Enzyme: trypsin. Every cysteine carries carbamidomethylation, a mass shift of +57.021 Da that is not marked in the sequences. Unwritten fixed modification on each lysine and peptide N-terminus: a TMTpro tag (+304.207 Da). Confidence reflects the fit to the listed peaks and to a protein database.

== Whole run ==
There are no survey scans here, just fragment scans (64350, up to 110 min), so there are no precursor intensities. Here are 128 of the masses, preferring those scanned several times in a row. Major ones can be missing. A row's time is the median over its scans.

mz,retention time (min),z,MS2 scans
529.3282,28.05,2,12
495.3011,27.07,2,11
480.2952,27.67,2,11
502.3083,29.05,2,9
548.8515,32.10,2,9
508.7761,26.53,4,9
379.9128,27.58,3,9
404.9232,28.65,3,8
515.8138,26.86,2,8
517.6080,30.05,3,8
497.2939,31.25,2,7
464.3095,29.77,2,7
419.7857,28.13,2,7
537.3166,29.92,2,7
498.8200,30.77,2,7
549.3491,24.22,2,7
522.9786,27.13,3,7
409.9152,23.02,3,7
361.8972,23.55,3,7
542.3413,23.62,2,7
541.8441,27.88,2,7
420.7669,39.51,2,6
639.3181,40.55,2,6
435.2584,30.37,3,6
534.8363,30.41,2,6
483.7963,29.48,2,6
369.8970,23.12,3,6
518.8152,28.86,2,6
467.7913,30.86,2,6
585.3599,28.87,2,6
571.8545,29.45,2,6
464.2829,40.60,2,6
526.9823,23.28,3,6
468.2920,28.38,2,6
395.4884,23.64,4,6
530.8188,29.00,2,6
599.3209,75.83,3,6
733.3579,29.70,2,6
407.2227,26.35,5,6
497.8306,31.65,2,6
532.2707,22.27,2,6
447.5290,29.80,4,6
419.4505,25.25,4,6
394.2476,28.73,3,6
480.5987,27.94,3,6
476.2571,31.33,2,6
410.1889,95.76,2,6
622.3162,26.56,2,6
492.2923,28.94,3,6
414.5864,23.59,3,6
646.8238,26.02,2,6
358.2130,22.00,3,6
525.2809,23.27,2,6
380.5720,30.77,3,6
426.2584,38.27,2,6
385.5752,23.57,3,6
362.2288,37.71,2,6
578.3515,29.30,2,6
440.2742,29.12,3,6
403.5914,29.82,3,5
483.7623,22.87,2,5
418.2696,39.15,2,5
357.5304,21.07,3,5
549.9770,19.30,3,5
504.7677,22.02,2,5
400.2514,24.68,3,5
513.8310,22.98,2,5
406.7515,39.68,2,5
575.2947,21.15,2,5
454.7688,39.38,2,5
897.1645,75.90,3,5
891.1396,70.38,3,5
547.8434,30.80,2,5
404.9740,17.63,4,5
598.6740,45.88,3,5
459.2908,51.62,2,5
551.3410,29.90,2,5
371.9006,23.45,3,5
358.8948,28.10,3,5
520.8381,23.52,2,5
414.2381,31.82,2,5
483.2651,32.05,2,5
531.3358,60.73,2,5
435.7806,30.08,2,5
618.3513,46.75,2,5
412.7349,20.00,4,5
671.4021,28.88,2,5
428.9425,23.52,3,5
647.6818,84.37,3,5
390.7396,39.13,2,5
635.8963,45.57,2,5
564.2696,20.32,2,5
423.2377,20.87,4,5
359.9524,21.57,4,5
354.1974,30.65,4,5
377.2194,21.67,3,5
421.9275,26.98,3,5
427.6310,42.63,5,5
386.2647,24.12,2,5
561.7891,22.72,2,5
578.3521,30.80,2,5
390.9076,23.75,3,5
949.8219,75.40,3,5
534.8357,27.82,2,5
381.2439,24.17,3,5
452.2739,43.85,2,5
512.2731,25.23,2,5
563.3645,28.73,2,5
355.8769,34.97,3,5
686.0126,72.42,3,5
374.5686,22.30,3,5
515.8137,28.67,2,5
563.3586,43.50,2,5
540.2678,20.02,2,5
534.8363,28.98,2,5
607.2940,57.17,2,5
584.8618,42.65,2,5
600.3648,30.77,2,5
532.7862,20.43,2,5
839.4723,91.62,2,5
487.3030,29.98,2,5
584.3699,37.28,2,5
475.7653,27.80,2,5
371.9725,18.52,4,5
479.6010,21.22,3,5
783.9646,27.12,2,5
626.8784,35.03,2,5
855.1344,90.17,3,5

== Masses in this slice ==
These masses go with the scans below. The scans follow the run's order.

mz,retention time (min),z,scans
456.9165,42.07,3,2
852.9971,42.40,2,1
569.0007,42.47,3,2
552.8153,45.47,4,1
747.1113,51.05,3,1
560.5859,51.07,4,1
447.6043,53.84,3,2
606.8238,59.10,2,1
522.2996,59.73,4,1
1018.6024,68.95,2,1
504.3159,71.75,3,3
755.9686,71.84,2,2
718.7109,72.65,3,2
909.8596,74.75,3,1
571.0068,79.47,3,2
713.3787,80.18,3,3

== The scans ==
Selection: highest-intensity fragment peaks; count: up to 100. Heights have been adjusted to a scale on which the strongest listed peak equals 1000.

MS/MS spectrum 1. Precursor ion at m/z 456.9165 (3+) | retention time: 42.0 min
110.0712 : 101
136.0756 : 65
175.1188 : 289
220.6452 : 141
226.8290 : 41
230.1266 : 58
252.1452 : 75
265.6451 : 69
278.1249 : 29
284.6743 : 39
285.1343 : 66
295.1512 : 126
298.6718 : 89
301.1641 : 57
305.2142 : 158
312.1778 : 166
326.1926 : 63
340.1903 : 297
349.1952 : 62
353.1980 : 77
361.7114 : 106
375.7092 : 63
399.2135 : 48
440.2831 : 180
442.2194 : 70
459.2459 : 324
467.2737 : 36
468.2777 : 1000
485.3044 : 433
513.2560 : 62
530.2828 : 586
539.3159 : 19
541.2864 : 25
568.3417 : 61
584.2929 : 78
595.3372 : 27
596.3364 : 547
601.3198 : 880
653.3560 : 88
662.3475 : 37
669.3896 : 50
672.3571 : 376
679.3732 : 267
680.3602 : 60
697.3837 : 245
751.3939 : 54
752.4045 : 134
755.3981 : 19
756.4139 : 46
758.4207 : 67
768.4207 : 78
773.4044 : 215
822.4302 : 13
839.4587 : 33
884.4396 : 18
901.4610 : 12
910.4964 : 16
Interpretation: YQTAAAFHR
Match confidence: 99%
Assignments: 110.07: immonium H | 136.08: immonium Y | 175.12: y1 | 230.13: y3²⁺ | 265.65: y4²⁺ | 285.13: int FH | 295.15: y2-NH3 | 301.16: y5²⁺ | 305.21: whole tag | 312.18: y2 | 440.28: a1 | 442.22: y3-NH3 | 459.25: y3 | 468.28: b1 | 513.26: y4-NH3 | 530.28: y4 | 568.34: a2 | 584.29: y5-NH3 | 596.34: b2 | 601.32: y5 | 669.39: a3 | 672.36: y6 | 679.37: b3-H2O | 680.36: b3-NH3 | 697.38: b3 | 751.39: b4-NH3 | 755.40: y7-H2O | 768.42: b4 | 773.40: y7 | 822.43: b5-NH3 | 839.46: b5 | 884.44: y8-NH3 | 901.46: y8 | 910.50: b6

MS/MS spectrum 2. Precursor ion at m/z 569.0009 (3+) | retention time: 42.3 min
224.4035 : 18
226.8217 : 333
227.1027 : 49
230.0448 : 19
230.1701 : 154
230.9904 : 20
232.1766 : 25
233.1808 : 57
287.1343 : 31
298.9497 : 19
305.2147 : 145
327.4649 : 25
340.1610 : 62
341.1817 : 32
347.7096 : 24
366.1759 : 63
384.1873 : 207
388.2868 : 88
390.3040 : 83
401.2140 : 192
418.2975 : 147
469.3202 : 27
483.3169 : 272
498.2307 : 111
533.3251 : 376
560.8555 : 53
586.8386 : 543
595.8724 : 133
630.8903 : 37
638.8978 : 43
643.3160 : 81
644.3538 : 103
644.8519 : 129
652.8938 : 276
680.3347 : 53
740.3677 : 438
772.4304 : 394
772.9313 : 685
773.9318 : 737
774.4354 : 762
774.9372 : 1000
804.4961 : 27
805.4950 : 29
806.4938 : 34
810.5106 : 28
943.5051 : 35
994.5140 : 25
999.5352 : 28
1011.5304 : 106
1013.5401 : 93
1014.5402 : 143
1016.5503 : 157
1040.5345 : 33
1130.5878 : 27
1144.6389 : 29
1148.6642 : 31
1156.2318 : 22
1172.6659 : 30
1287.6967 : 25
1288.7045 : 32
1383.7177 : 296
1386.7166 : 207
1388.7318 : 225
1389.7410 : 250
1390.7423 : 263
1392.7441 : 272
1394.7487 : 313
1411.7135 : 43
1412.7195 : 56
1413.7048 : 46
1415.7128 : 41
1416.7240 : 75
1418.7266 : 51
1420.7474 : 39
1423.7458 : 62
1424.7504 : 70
Interpretation: IDKPGANPER
Match confidence: 99%
Assignments: 287.13: y2-NH3 | 305.21: whole tag | 340.16: int PGAN | 384.19: y3-NH3 | 390.30: a1 | 401.21: y3 | 418.30: b1 | 483.32: b3²⁺ | 498.23: y4-NH3 | 533.33: b2 | 586.84: y8²⁺ | 595.87: b6²⁺ | 643.32: y6 | 644.35: y9²⁺ | 644.85: y9²⁺ M+1 | 652.89: b7²⁺ | 740.37: y7 | 1172.67: y8 | 1287.70: y9 | 1288.70: y9 M+1

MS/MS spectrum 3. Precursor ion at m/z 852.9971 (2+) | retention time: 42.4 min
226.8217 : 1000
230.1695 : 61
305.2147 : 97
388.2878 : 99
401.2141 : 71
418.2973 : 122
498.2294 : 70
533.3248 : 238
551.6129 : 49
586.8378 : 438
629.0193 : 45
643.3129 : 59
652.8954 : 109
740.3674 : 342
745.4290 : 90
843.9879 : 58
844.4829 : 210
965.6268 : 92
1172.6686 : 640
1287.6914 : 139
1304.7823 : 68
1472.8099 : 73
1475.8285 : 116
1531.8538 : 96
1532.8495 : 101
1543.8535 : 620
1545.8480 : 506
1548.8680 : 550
Same neutral mass as scan 2, in a different charge state and at about the same time. The peaks in common include scan 2's b2, b7²⁺, y3, y6, y7, y8, y8²⁺ and y9.
Interpretation: IDKPGANPER
Match confidence: 99%
Assignments: 305.21: whole tag | 401.21: y3 | 418.30: b1 | 498.23: y4-NH3 | 533.32: b2 | 586.84: y8²⁺ | 643.31: y6 | 652.90: b7²⁺ | 740.37: y7 | 843.99: precursor-H2O²⁺ | 844.48: precursor-NH3²⁺ | 965.63: b3 | 1172.67: y8 | 1287.69: y9 | 1304.78: b7

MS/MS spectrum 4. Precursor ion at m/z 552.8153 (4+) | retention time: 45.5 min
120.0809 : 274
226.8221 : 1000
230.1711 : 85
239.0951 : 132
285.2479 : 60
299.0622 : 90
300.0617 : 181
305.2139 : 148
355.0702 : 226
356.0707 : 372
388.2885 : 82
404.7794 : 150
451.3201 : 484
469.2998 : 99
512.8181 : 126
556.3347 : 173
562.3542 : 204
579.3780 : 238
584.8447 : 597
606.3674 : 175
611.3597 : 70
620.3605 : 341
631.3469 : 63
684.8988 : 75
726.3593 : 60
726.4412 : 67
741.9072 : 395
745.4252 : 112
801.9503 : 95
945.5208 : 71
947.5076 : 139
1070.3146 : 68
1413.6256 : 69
Interpretation: AKESSGAQDFQK
Match confidence: 99%
Assignments: 120.08: immonium F | 305.21: whole tag | 404.78: b2²⁺ | 451.32: y1 | 469.30: b3²⁺ | 512.82: b4²⁺ | 556.33: b5²⁺ | 562.35: y2-NH3 | 579.38: y2 | 584.84: b6²⁺ | 611.36: b7-H2O²⁺ | 620.36: b7²⁺ | 726.44: y3 | 741.91: b9²⁺

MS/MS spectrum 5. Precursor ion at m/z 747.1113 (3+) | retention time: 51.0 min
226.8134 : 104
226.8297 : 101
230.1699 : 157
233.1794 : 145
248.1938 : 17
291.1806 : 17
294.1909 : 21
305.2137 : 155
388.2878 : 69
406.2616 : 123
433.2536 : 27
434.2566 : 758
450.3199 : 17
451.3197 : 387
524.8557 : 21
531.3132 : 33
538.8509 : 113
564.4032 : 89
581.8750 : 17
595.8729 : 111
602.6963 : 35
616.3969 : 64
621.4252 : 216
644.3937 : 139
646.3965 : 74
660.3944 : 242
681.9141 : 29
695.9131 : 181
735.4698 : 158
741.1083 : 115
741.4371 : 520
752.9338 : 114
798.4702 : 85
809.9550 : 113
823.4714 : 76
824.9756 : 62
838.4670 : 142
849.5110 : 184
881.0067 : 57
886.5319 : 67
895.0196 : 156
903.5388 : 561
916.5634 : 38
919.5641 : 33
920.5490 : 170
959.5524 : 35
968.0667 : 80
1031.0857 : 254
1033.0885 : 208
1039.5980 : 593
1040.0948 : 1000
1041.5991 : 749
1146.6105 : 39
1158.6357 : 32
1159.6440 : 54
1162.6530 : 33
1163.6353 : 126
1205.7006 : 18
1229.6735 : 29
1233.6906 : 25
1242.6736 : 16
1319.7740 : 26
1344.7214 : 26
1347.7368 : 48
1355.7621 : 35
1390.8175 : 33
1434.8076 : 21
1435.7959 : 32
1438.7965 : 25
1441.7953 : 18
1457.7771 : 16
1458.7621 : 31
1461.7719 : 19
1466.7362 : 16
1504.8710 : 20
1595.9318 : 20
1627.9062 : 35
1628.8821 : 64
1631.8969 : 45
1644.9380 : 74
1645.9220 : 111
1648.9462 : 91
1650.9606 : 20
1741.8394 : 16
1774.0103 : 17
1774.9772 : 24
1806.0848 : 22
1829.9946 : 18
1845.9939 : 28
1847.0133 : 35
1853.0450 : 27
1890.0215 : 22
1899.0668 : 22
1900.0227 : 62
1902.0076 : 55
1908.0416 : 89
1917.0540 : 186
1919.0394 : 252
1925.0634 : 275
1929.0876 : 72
Interpretation: EPIKNEANNGLK
Match confidence: 99%
Assignments: 305.21: whole tag | 406.26: a1 | 434.26: b1 | 451.32: y1 | 531.31: b2 | 538.85: b4²⁺ | 564.40: y2 | 595.87: b5²⁺ | 602.70: y11³⁺ | 616.40: a3 | 621.43: y3 | 644.39: b3 | 660.39: b6²⁺ | 695.91: b7²⁺ | 735.47: y4 | 741.11: precursor-H2O³⁺ | 741.44: precursor-NH3³⁺ | 752.93: b8²⁺ | 798.47: y9²⁺ | 809.96: b9²⁺ | 838.47: b10²⁺ | 849.51: y5 | 886.53: int PIKNE | 903.54: y11²⁺ | 920.55: y6 | 1146.61: y8-NH3 | 1163.64: y8 | 1319.77: b6 | 1390.82: b7 | 1504.87: b8 | 1595.93: y9 | 1806.08: y11

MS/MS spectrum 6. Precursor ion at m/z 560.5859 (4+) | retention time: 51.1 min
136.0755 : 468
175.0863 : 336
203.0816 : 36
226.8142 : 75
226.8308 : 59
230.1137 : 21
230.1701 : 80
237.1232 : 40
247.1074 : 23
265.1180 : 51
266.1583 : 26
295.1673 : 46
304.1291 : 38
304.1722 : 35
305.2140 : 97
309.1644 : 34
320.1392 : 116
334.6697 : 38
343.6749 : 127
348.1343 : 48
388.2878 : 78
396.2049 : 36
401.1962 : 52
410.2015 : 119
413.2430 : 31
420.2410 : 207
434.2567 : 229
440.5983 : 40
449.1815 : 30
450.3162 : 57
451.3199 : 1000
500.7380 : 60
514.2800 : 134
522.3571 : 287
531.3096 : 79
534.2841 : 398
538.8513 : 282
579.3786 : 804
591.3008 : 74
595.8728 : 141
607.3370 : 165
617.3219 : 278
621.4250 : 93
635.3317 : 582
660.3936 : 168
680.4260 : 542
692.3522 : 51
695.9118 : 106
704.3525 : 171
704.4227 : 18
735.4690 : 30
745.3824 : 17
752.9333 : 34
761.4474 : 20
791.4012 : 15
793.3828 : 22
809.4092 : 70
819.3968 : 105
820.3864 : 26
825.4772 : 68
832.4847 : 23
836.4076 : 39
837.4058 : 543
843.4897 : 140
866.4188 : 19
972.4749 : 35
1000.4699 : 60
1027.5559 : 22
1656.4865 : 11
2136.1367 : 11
The same neutral mass as scan 5, at another charge and at about the same time. Shared peaks include that scan's b4²⁺, b5²⁺, b6²⁺, b7²⁺, b8²⁺, y1, y3 and y4.
Interpretation: EPIKNEANNGLK
Match confidence: 99%
Assignments: 305.21: whole tag | 434.26: b1 | 451.32: y1 | 531.31: b2 | 538.85: b4²⁺ | 595.87: b5²⁺ | 621.43: y3 | 660.39: b6²⁺ | 695.91: b7²⁺ | 735.47: y4 | 752.93: b8²⁺ | 832.48: y5-NH3

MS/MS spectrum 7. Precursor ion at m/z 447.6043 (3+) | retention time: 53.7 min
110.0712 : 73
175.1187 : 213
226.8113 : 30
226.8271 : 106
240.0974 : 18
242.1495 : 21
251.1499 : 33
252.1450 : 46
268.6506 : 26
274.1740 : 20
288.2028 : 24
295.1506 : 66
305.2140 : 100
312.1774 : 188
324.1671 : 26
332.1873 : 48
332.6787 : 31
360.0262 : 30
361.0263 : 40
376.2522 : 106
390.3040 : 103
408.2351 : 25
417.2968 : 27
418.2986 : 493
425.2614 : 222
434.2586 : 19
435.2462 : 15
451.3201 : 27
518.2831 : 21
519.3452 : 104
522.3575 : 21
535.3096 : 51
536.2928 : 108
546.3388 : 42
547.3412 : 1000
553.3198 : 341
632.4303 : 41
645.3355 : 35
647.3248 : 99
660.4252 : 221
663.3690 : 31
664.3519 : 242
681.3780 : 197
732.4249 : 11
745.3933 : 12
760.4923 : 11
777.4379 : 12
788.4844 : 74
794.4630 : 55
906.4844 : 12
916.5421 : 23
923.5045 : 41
Interpretation: LELQQLHR
Match confidence: 99%
Assignments: 110.07: immonium H | 175.12: y1 | 242.15: int LQ | 251.15: int LH | 268.65: y4-NH3²⁺ | 295.15: y2-NH3 | 305.21: whole tag | 312.18: y2 | 332.68: y5-NH3²⁺ | 390.30: a1 | 408.24: y3-NH3 | 418.30: b1 | 425.26: y3 | 519.35: a2 | 535.31: y4-H2O | 536.29: y4-NH3 | 547.34: b2 | 553.32: y4 | 632.43: a3 | 660.43: b3 | 664.35: y5-NH3 | 681.38: y5 | 760.49: a4 | 777.44: y6-NH3 | 788.48: b4 | 794.46: y6 | 906.48: y7-NH3 | 916.54: b5 | 923.50: y7

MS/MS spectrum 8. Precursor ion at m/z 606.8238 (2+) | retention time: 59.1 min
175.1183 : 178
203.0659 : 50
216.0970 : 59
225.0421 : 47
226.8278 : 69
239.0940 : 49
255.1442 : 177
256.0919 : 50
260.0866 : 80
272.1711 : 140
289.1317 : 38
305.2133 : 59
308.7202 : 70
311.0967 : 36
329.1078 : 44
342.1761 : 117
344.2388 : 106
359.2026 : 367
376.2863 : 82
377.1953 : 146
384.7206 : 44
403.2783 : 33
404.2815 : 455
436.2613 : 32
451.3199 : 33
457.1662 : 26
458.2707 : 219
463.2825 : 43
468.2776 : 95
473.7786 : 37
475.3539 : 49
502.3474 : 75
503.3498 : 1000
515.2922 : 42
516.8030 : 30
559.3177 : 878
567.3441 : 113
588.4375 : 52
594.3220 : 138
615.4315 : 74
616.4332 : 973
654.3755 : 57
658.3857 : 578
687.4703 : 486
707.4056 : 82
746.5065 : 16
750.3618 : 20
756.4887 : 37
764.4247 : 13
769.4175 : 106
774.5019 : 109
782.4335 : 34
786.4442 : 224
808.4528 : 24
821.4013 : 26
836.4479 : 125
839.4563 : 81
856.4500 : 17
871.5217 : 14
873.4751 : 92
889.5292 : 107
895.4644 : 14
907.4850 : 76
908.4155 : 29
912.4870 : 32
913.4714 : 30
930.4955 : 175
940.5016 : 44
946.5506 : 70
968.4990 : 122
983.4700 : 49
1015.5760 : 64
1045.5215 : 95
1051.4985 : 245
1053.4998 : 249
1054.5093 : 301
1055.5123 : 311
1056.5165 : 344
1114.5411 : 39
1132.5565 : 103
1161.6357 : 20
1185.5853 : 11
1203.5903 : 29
Interpretation: SAMLEAMR
Match confidence: 90%
Assignments: 175.12: y1 | 289.13: y2-NH3 | 305.21: whole tag | 377.20: y3 | 463.28: b2 | 594.32: b3 | 707.41: b4 | 750.36: y6 | 808.45: a5 | 821.40: y7 | 836.45: b5 | 907.49: b6

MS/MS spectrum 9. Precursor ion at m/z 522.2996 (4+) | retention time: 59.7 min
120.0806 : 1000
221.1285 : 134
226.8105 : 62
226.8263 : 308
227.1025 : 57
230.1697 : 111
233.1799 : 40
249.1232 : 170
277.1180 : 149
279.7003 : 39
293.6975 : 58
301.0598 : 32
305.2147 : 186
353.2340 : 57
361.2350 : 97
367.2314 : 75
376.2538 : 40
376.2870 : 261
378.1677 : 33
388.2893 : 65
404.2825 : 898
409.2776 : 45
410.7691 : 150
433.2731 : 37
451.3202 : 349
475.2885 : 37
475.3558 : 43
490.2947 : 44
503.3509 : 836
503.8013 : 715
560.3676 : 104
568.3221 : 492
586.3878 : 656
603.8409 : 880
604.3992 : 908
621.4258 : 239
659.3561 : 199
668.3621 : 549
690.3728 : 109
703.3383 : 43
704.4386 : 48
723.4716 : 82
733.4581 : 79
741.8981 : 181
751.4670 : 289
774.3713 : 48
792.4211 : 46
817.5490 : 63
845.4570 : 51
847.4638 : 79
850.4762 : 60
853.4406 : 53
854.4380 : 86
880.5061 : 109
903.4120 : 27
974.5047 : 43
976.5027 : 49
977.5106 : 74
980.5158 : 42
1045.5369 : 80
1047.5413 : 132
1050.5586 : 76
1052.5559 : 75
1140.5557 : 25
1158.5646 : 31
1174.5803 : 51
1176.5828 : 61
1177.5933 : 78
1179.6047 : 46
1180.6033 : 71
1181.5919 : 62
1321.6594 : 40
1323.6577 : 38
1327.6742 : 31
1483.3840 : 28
Interpretation: VVTFEAEGEVNRK
Match confidence: 99%
Assignments: 120.08: immonium F | 221.13: int TF-CO | 249.12: int TF | 277.12: int FE | 305.21: whole tag | 361.24: y3²⁺ | 376.29: a1 | 378.17: int TFE | 404.28: b1 | 410.77: y4²⁺ | 451.32: y1 | 475.29: y5²⁺ | 475.36: a2 | 503.35: b2 | 503.80: y6²⁺ | 568.32: y7²⁺ | 586.39: b3-H2O | 603.84: y8²⁺ | 604.40: b3 | 659.36: y9-H2O²⁺ | 668.36: y9²⁺ | 704.44: y3-NH3 | 723.47: a4 | 733.46: b4-H2O | 741.90: y10²⁺ | 751.47: b4 | 792.42: y11²⁺ | 880.51: b5

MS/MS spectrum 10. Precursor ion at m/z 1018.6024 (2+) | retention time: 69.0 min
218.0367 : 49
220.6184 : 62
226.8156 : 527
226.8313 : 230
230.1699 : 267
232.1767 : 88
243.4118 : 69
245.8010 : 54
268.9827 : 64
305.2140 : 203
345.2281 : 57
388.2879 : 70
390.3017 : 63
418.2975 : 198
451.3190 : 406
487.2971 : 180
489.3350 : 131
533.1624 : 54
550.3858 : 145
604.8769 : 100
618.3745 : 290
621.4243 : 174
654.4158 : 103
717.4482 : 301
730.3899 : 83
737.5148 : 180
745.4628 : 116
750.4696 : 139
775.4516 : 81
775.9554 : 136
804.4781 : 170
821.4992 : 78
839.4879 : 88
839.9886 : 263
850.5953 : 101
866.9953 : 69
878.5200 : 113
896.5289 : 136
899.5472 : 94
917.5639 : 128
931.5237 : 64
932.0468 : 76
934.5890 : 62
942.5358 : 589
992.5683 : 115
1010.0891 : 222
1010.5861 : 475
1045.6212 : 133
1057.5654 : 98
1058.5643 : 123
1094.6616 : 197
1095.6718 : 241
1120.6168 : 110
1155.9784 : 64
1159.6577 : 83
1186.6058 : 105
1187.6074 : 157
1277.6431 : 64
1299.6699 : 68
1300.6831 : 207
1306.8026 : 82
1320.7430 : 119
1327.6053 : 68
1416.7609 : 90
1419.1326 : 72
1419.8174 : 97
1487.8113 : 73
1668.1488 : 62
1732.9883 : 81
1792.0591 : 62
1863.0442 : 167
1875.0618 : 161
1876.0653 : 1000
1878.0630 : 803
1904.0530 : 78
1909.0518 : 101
Interpretation: KIEDLVNEQIAR
Match confidence: 99%
Assignments: 305.21: whole tag | 487.30: y4 | 730.39: y6 | 737.51: b1 | 775.45: b8²⁺ | 775.96: b8²⁺ M+1 | 839.49: b9²⁺ | 850.60: b2 | 942.54: y8 | 1010.09: precursor-NH3²⁺ | 1010.59: precursor-NH3²⁺ M+1 | 1057.57: y9 | 1058.56: y9 M+1 | 1094.66: b4 | 1095.67: b4 M+1 | 1186.61: y10 | 1299.67: y11 | 1306.80: b6

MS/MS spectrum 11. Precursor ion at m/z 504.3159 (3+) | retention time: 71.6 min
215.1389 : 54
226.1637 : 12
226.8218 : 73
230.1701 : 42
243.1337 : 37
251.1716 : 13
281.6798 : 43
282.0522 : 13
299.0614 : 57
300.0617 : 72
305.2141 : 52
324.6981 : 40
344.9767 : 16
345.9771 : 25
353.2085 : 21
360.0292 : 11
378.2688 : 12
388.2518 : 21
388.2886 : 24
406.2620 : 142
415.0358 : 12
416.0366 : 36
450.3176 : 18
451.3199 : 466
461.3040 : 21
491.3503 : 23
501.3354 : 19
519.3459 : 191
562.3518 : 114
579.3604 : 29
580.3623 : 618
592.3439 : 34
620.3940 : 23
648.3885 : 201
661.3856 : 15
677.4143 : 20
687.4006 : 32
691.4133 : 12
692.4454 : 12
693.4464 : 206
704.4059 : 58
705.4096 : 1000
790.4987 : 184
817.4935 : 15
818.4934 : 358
Interpretation: TLEGIIEK
Match confidence: 99%
Assignments: 215.14: int LE-CO | 226.16: y1²⁺ | 243.13: int LE | 281.68: y2-H2O²⁺ | 305.21: whole tag | 378.27: a1 | 406.26: b1 | 451.32: y1 | 491.35: a2 | 501.34: b2-H2O | 519.35: b2 | 562.35: y2-H2O | 580.36: y2 | 620.39: a3 | 648.39: b3 | 677.41: a4 | 687.40: b4-H2O | 693.45: y3 | 705.41: b4 | 790.50: a5 | 818.49: b5

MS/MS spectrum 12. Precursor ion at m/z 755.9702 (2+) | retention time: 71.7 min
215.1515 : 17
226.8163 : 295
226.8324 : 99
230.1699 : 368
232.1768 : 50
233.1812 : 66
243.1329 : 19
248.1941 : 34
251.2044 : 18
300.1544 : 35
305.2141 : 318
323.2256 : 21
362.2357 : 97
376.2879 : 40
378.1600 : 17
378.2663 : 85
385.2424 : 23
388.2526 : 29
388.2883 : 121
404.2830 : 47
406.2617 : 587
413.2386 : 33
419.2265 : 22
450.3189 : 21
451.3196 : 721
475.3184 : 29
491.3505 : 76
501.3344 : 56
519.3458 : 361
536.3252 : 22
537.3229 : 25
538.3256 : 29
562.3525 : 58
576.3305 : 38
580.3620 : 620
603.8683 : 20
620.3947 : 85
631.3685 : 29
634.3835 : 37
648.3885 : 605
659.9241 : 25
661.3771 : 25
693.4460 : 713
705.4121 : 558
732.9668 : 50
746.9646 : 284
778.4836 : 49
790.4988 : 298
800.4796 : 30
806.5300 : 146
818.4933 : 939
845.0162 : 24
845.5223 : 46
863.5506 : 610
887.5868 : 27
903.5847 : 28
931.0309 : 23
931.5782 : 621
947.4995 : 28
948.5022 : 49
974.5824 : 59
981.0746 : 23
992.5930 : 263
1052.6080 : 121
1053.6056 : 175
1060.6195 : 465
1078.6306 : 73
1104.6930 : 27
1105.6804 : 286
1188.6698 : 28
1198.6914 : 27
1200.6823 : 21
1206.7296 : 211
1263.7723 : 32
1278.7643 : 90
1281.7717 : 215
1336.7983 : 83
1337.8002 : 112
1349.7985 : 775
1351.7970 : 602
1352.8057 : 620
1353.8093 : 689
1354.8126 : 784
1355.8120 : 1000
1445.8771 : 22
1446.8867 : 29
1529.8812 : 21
Same neutral mass as scan 11, in a different charge state and at about the same time. Recurring here: scan 11's b1, b2, b3, b4, b5, y1, y2 and y3.
Interpretation: TLEGIIEK
Match confidence: 99%
Assignments: 243.13: int LE | 300.15: int LEG | 305.21: whole tag | 378.27: a1 | 406.26: b1 | 413.24: int LEGI | 451.32: y1 | 491.35: a2 | 501.33: b2-H2O | 519.35: b2 | 562.35: y2-H2O | 580.36: y2 | 620.39: a3 | 648.39: b3 | 693.45: y3 | 705.41: b4 | 746.96: precursor-H2O²⁺ | 790.50: a5 | 800.48: b5-H2O | 806.53: y4 | 818.49: b5 | 863.55: y5 | 903.58: a6 | 931.58: b6 | 974.58: y6-H2O | 992.59: y6 | 1060.62: b7 | 1105.68: y7

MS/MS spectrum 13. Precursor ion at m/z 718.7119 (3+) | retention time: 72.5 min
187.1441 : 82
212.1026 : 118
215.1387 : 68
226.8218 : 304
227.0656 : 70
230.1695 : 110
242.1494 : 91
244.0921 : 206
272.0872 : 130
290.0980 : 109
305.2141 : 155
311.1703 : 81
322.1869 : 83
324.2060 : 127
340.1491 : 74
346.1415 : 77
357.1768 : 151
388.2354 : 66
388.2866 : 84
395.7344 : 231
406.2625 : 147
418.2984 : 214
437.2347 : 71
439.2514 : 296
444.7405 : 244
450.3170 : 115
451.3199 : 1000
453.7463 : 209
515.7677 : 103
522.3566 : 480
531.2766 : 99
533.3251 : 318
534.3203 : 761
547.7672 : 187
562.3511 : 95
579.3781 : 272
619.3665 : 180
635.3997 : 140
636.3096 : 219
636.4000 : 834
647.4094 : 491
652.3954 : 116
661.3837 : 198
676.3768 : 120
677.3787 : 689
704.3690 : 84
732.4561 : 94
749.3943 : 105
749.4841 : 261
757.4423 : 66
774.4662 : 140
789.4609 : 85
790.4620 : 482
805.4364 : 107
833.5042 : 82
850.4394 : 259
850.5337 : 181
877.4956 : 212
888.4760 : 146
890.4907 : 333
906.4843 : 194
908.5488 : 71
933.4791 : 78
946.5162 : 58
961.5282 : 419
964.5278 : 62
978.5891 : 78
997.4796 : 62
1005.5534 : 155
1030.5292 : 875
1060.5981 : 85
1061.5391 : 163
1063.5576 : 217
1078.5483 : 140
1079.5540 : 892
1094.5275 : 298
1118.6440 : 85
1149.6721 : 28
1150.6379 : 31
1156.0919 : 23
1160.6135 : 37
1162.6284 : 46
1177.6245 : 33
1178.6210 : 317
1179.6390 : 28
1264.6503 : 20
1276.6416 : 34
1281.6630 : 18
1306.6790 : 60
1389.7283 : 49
Interpretation: TQLQDAVPM[+15.9949]TLGQEFR
Match confidence: 99%
Assignments: 305.21: whole tag | 322.19: y2 | 346.14: int PM[+15.9949]T | 357.18: int LQD | 406.26: b1 | 515.77: y9-CH4SO²⁺ | 534.32: b2 | 547.77: y9²⁺ | 636.31: y5 | 647.41: b3 | 749.39: y6 | 850.44: y7 | 890.49: b5 | 933.48: y8-CH4SO | 961.53: b6 | 997.48: y8 | 1030.53: y9-CH4SO | 1060.60: b7 | 1094.53: y9 | 1264.65: y11
Apparently also in the isolation window: SLEGNTVLQDTLQK/3 at m/z 718.75, with 451.32: y1 | 579.38: y2 | 805.44: b5 | 906.48: b6 | 1005.55: b7 | 1118.64: b8

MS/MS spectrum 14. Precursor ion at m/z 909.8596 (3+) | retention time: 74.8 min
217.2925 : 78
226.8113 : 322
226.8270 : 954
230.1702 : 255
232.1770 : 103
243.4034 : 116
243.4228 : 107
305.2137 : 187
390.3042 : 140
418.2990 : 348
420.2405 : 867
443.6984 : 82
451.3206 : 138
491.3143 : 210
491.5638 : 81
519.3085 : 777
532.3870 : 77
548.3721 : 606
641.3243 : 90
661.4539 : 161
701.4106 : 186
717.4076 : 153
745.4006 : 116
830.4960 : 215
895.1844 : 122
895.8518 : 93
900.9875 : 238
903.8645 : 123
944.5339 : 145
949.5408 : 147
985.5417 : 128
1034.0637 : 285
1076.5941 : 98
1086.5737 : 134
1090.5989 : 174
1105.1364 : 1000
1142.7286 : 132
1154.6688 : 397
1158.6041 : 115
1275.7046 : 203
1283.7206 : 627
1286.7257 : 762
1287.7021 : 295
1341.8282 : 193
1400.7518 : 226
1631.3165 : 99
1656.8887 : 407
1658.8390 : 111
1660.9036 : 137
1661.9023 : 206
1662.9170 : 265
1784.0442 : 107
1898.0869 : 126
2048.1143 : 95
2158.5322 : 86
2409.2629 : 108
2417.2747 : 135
Interpretation: DVPTINSQNIQAPLRDLPK
Match confidence: 99%
Assignments: 305.21: whole tag | 420.24: b1 | 451.32: y1 | 491.31: a2 | 519.31: b2 | 548.37: y2 | 641.32: int PTINSQ | 661.45: y3 | 717.41: b4 | 830.50: b5 | 903.86: precursor-H2O³⁺ | 944.53: b6 | 949.54: y14²⁺ | 1034.06: b16²⁺ | 1090.60: b17²⁺ | 1105.14: y17²⁺ | 1142.73: y7 | 1154.67: y18²⁺ | 1341.83: y9 | 1784.04: y13 | 1898.09: y14

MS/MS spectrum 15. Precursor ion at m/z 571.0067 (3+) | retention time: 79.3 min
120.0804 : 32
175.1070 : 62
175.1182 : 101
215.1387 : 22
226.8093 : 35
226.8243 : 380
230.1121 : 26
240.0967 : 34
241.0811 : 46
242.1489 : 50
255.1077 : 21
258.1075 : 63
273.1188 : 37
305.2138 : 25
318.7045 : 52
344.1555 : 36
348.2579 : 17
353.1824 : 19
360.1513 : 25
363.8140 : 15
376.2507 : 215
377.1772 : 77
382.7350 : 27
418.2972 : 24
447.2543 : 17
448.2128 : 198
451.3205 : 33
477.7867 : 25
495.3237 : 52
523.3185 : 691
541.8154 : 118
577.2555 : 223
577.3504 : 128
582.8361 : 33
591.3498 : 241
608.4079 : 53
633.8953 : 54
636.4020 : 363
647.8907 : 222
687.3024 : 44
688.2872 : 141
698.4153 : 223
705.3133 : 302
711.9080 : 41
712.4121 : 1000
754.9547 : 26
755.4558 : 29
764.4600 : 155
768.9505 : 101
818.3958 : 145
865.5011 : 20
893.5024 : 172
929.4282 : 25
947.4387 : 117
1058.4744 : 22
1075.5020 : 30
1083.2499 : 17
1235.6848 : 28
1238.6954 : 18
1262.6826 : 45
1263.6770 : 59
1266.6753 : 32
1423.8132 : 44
Interpretation: IGRPPEQVLEIVG
Match confidence: 99%
Assignments: 175.11: y2 | 305.21: whole tag | 418.30: b1 | 477.79: b6²⁺ | 541.82: b7²⁺ | 582.84: b8-NH3²⁺ | 591.35: b8²⁺ | 647.89: b9²⁺ | 712.41: b10²⁺ | 768.95: b11²⁺ | 1423.81: b10
Apparently also in the isolation window: AFLQELQEASDR/3 at m/z 570.97, with 175.12: y1 | 377.18: y3 | 448.21: y4 | 523.32: b2 | 577.26: y5 | 636.40: b3 | 705.31: y6 | 764.46: b4 | 818.40: y7 | 893.50: b5 | 947.44: y8 | 1075.50: y9 | 1263.68: b8

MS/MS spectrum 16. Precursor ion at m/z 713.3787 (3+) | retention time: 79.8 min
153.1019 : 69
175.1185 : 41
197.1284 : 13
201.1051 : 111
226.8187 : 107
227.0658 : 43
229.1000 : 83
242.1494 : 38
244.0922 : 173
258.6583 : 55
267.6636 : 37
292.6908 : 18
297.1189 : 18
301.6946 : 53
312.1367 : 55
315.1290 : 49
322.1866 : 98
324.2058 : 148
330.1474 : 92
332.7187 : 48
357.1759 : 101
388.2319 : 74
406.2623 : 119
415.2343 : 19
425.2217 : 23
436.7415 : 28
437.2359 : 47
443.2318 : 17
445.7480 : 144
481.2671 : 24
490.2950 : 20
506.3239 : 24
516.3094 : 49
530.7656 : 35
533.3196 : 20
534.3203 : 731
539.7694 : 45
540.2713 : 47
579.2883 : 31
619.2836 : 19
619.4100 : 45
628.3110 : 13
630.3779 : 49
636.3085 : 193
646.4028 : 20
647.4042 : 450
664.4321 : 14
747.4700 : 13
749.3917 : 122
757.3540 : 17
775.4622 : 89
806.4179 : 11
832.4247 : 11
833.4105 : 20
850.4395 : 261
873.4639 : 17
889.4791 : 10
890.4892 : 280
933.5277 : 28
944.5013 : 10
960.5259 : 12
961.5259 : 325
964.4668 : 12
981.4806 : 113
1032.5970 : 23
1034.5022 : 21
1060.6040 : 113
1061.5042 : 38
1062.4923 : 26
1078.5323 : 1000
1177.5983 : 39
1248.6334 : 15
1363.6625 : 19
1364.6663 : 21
Relative to scan 13, the neutral mass is about 16.00 Da lighter. The peaks in common include scan 13's b2, b3, b5, b6, y2, y5, y6 and y7. Moved by the same mass, divided by the ion's charge: scan 13's y8 to 981.48, y9 to 1078.53, y9²⁺ to 539.77, y11 to 1248.63.
Interpretation: TQLQDAVPMTLGQEFR
Match confidence: 99%
Assignments: 175.12: y1 | 197.13: int VP | 201.11: int PM-CO | 229.10: int PM | 242.15: int QL | 244.09: int QD | 312.14: int PMT-H2O | 315.13: int QDA | 322.19: y2 | 330.15: int PMT | 357.18: int LQD | 406.26: b1 | 443.23: int PMTL | 506.32: a2 | 516.31: b2-H2O | 530.77: y9-H2O²⁺ | 534.32: b2 | 539.77: y9²⁺ | 540.27: y9²⁺ M+1 | 579.29: y4 | 619.28: y5-NH3 | 619.41: a3 | 628.31: int PMTLGQ | 630.38: b3-NH3 | 636.31: y5 | 647.40: b3 | 747.47: a4 | 749.39: y6 | 775.46: b4 | 832.42: y7-H2O | 833.41: y7-NH3 | 850.44: y7 | 873.46: b5-NH3 | 890.49: b5 | 933.53: a6 | 944.50: b6-NH3 | 961.53: b6 | 981.48: y8 | 1061.50: y9-NH3 | 1078.53: y9 | 1177.60: y10 | 1248.63: y11 | 1363.66: y12 | 1364.67: y12 M+1

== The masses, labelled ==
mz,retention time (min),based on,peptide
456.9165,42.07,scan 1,YQTAAAFHR
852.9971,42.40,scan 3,IDKPGANPER
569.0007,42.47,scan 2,IDKPGANPER
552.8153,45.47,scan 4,AKESSGAQDFQK
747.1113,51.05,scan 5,EPIKNEANNGLK
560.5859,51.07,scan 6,EPIKNEANNGLK
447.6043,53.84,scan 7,LELQQLHR
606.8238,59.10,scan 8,SAMLEAMR
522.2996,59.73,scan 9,VVTFEAEGEVNRK
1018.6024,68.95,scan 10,KIEDLVNEQIAR
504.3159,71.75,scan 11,TLEGIIEK
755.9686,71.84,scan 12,TLEGIIEK
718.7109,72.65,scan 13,TQLQDAVPM[+15.9949]TLGQEFR
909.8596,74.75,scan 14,DVPTINSQNIQAPLRDLPK
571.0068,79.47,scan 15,IGRPPEQVLEIVG
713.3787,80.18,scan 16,TQLQDAVPMTLGQEFR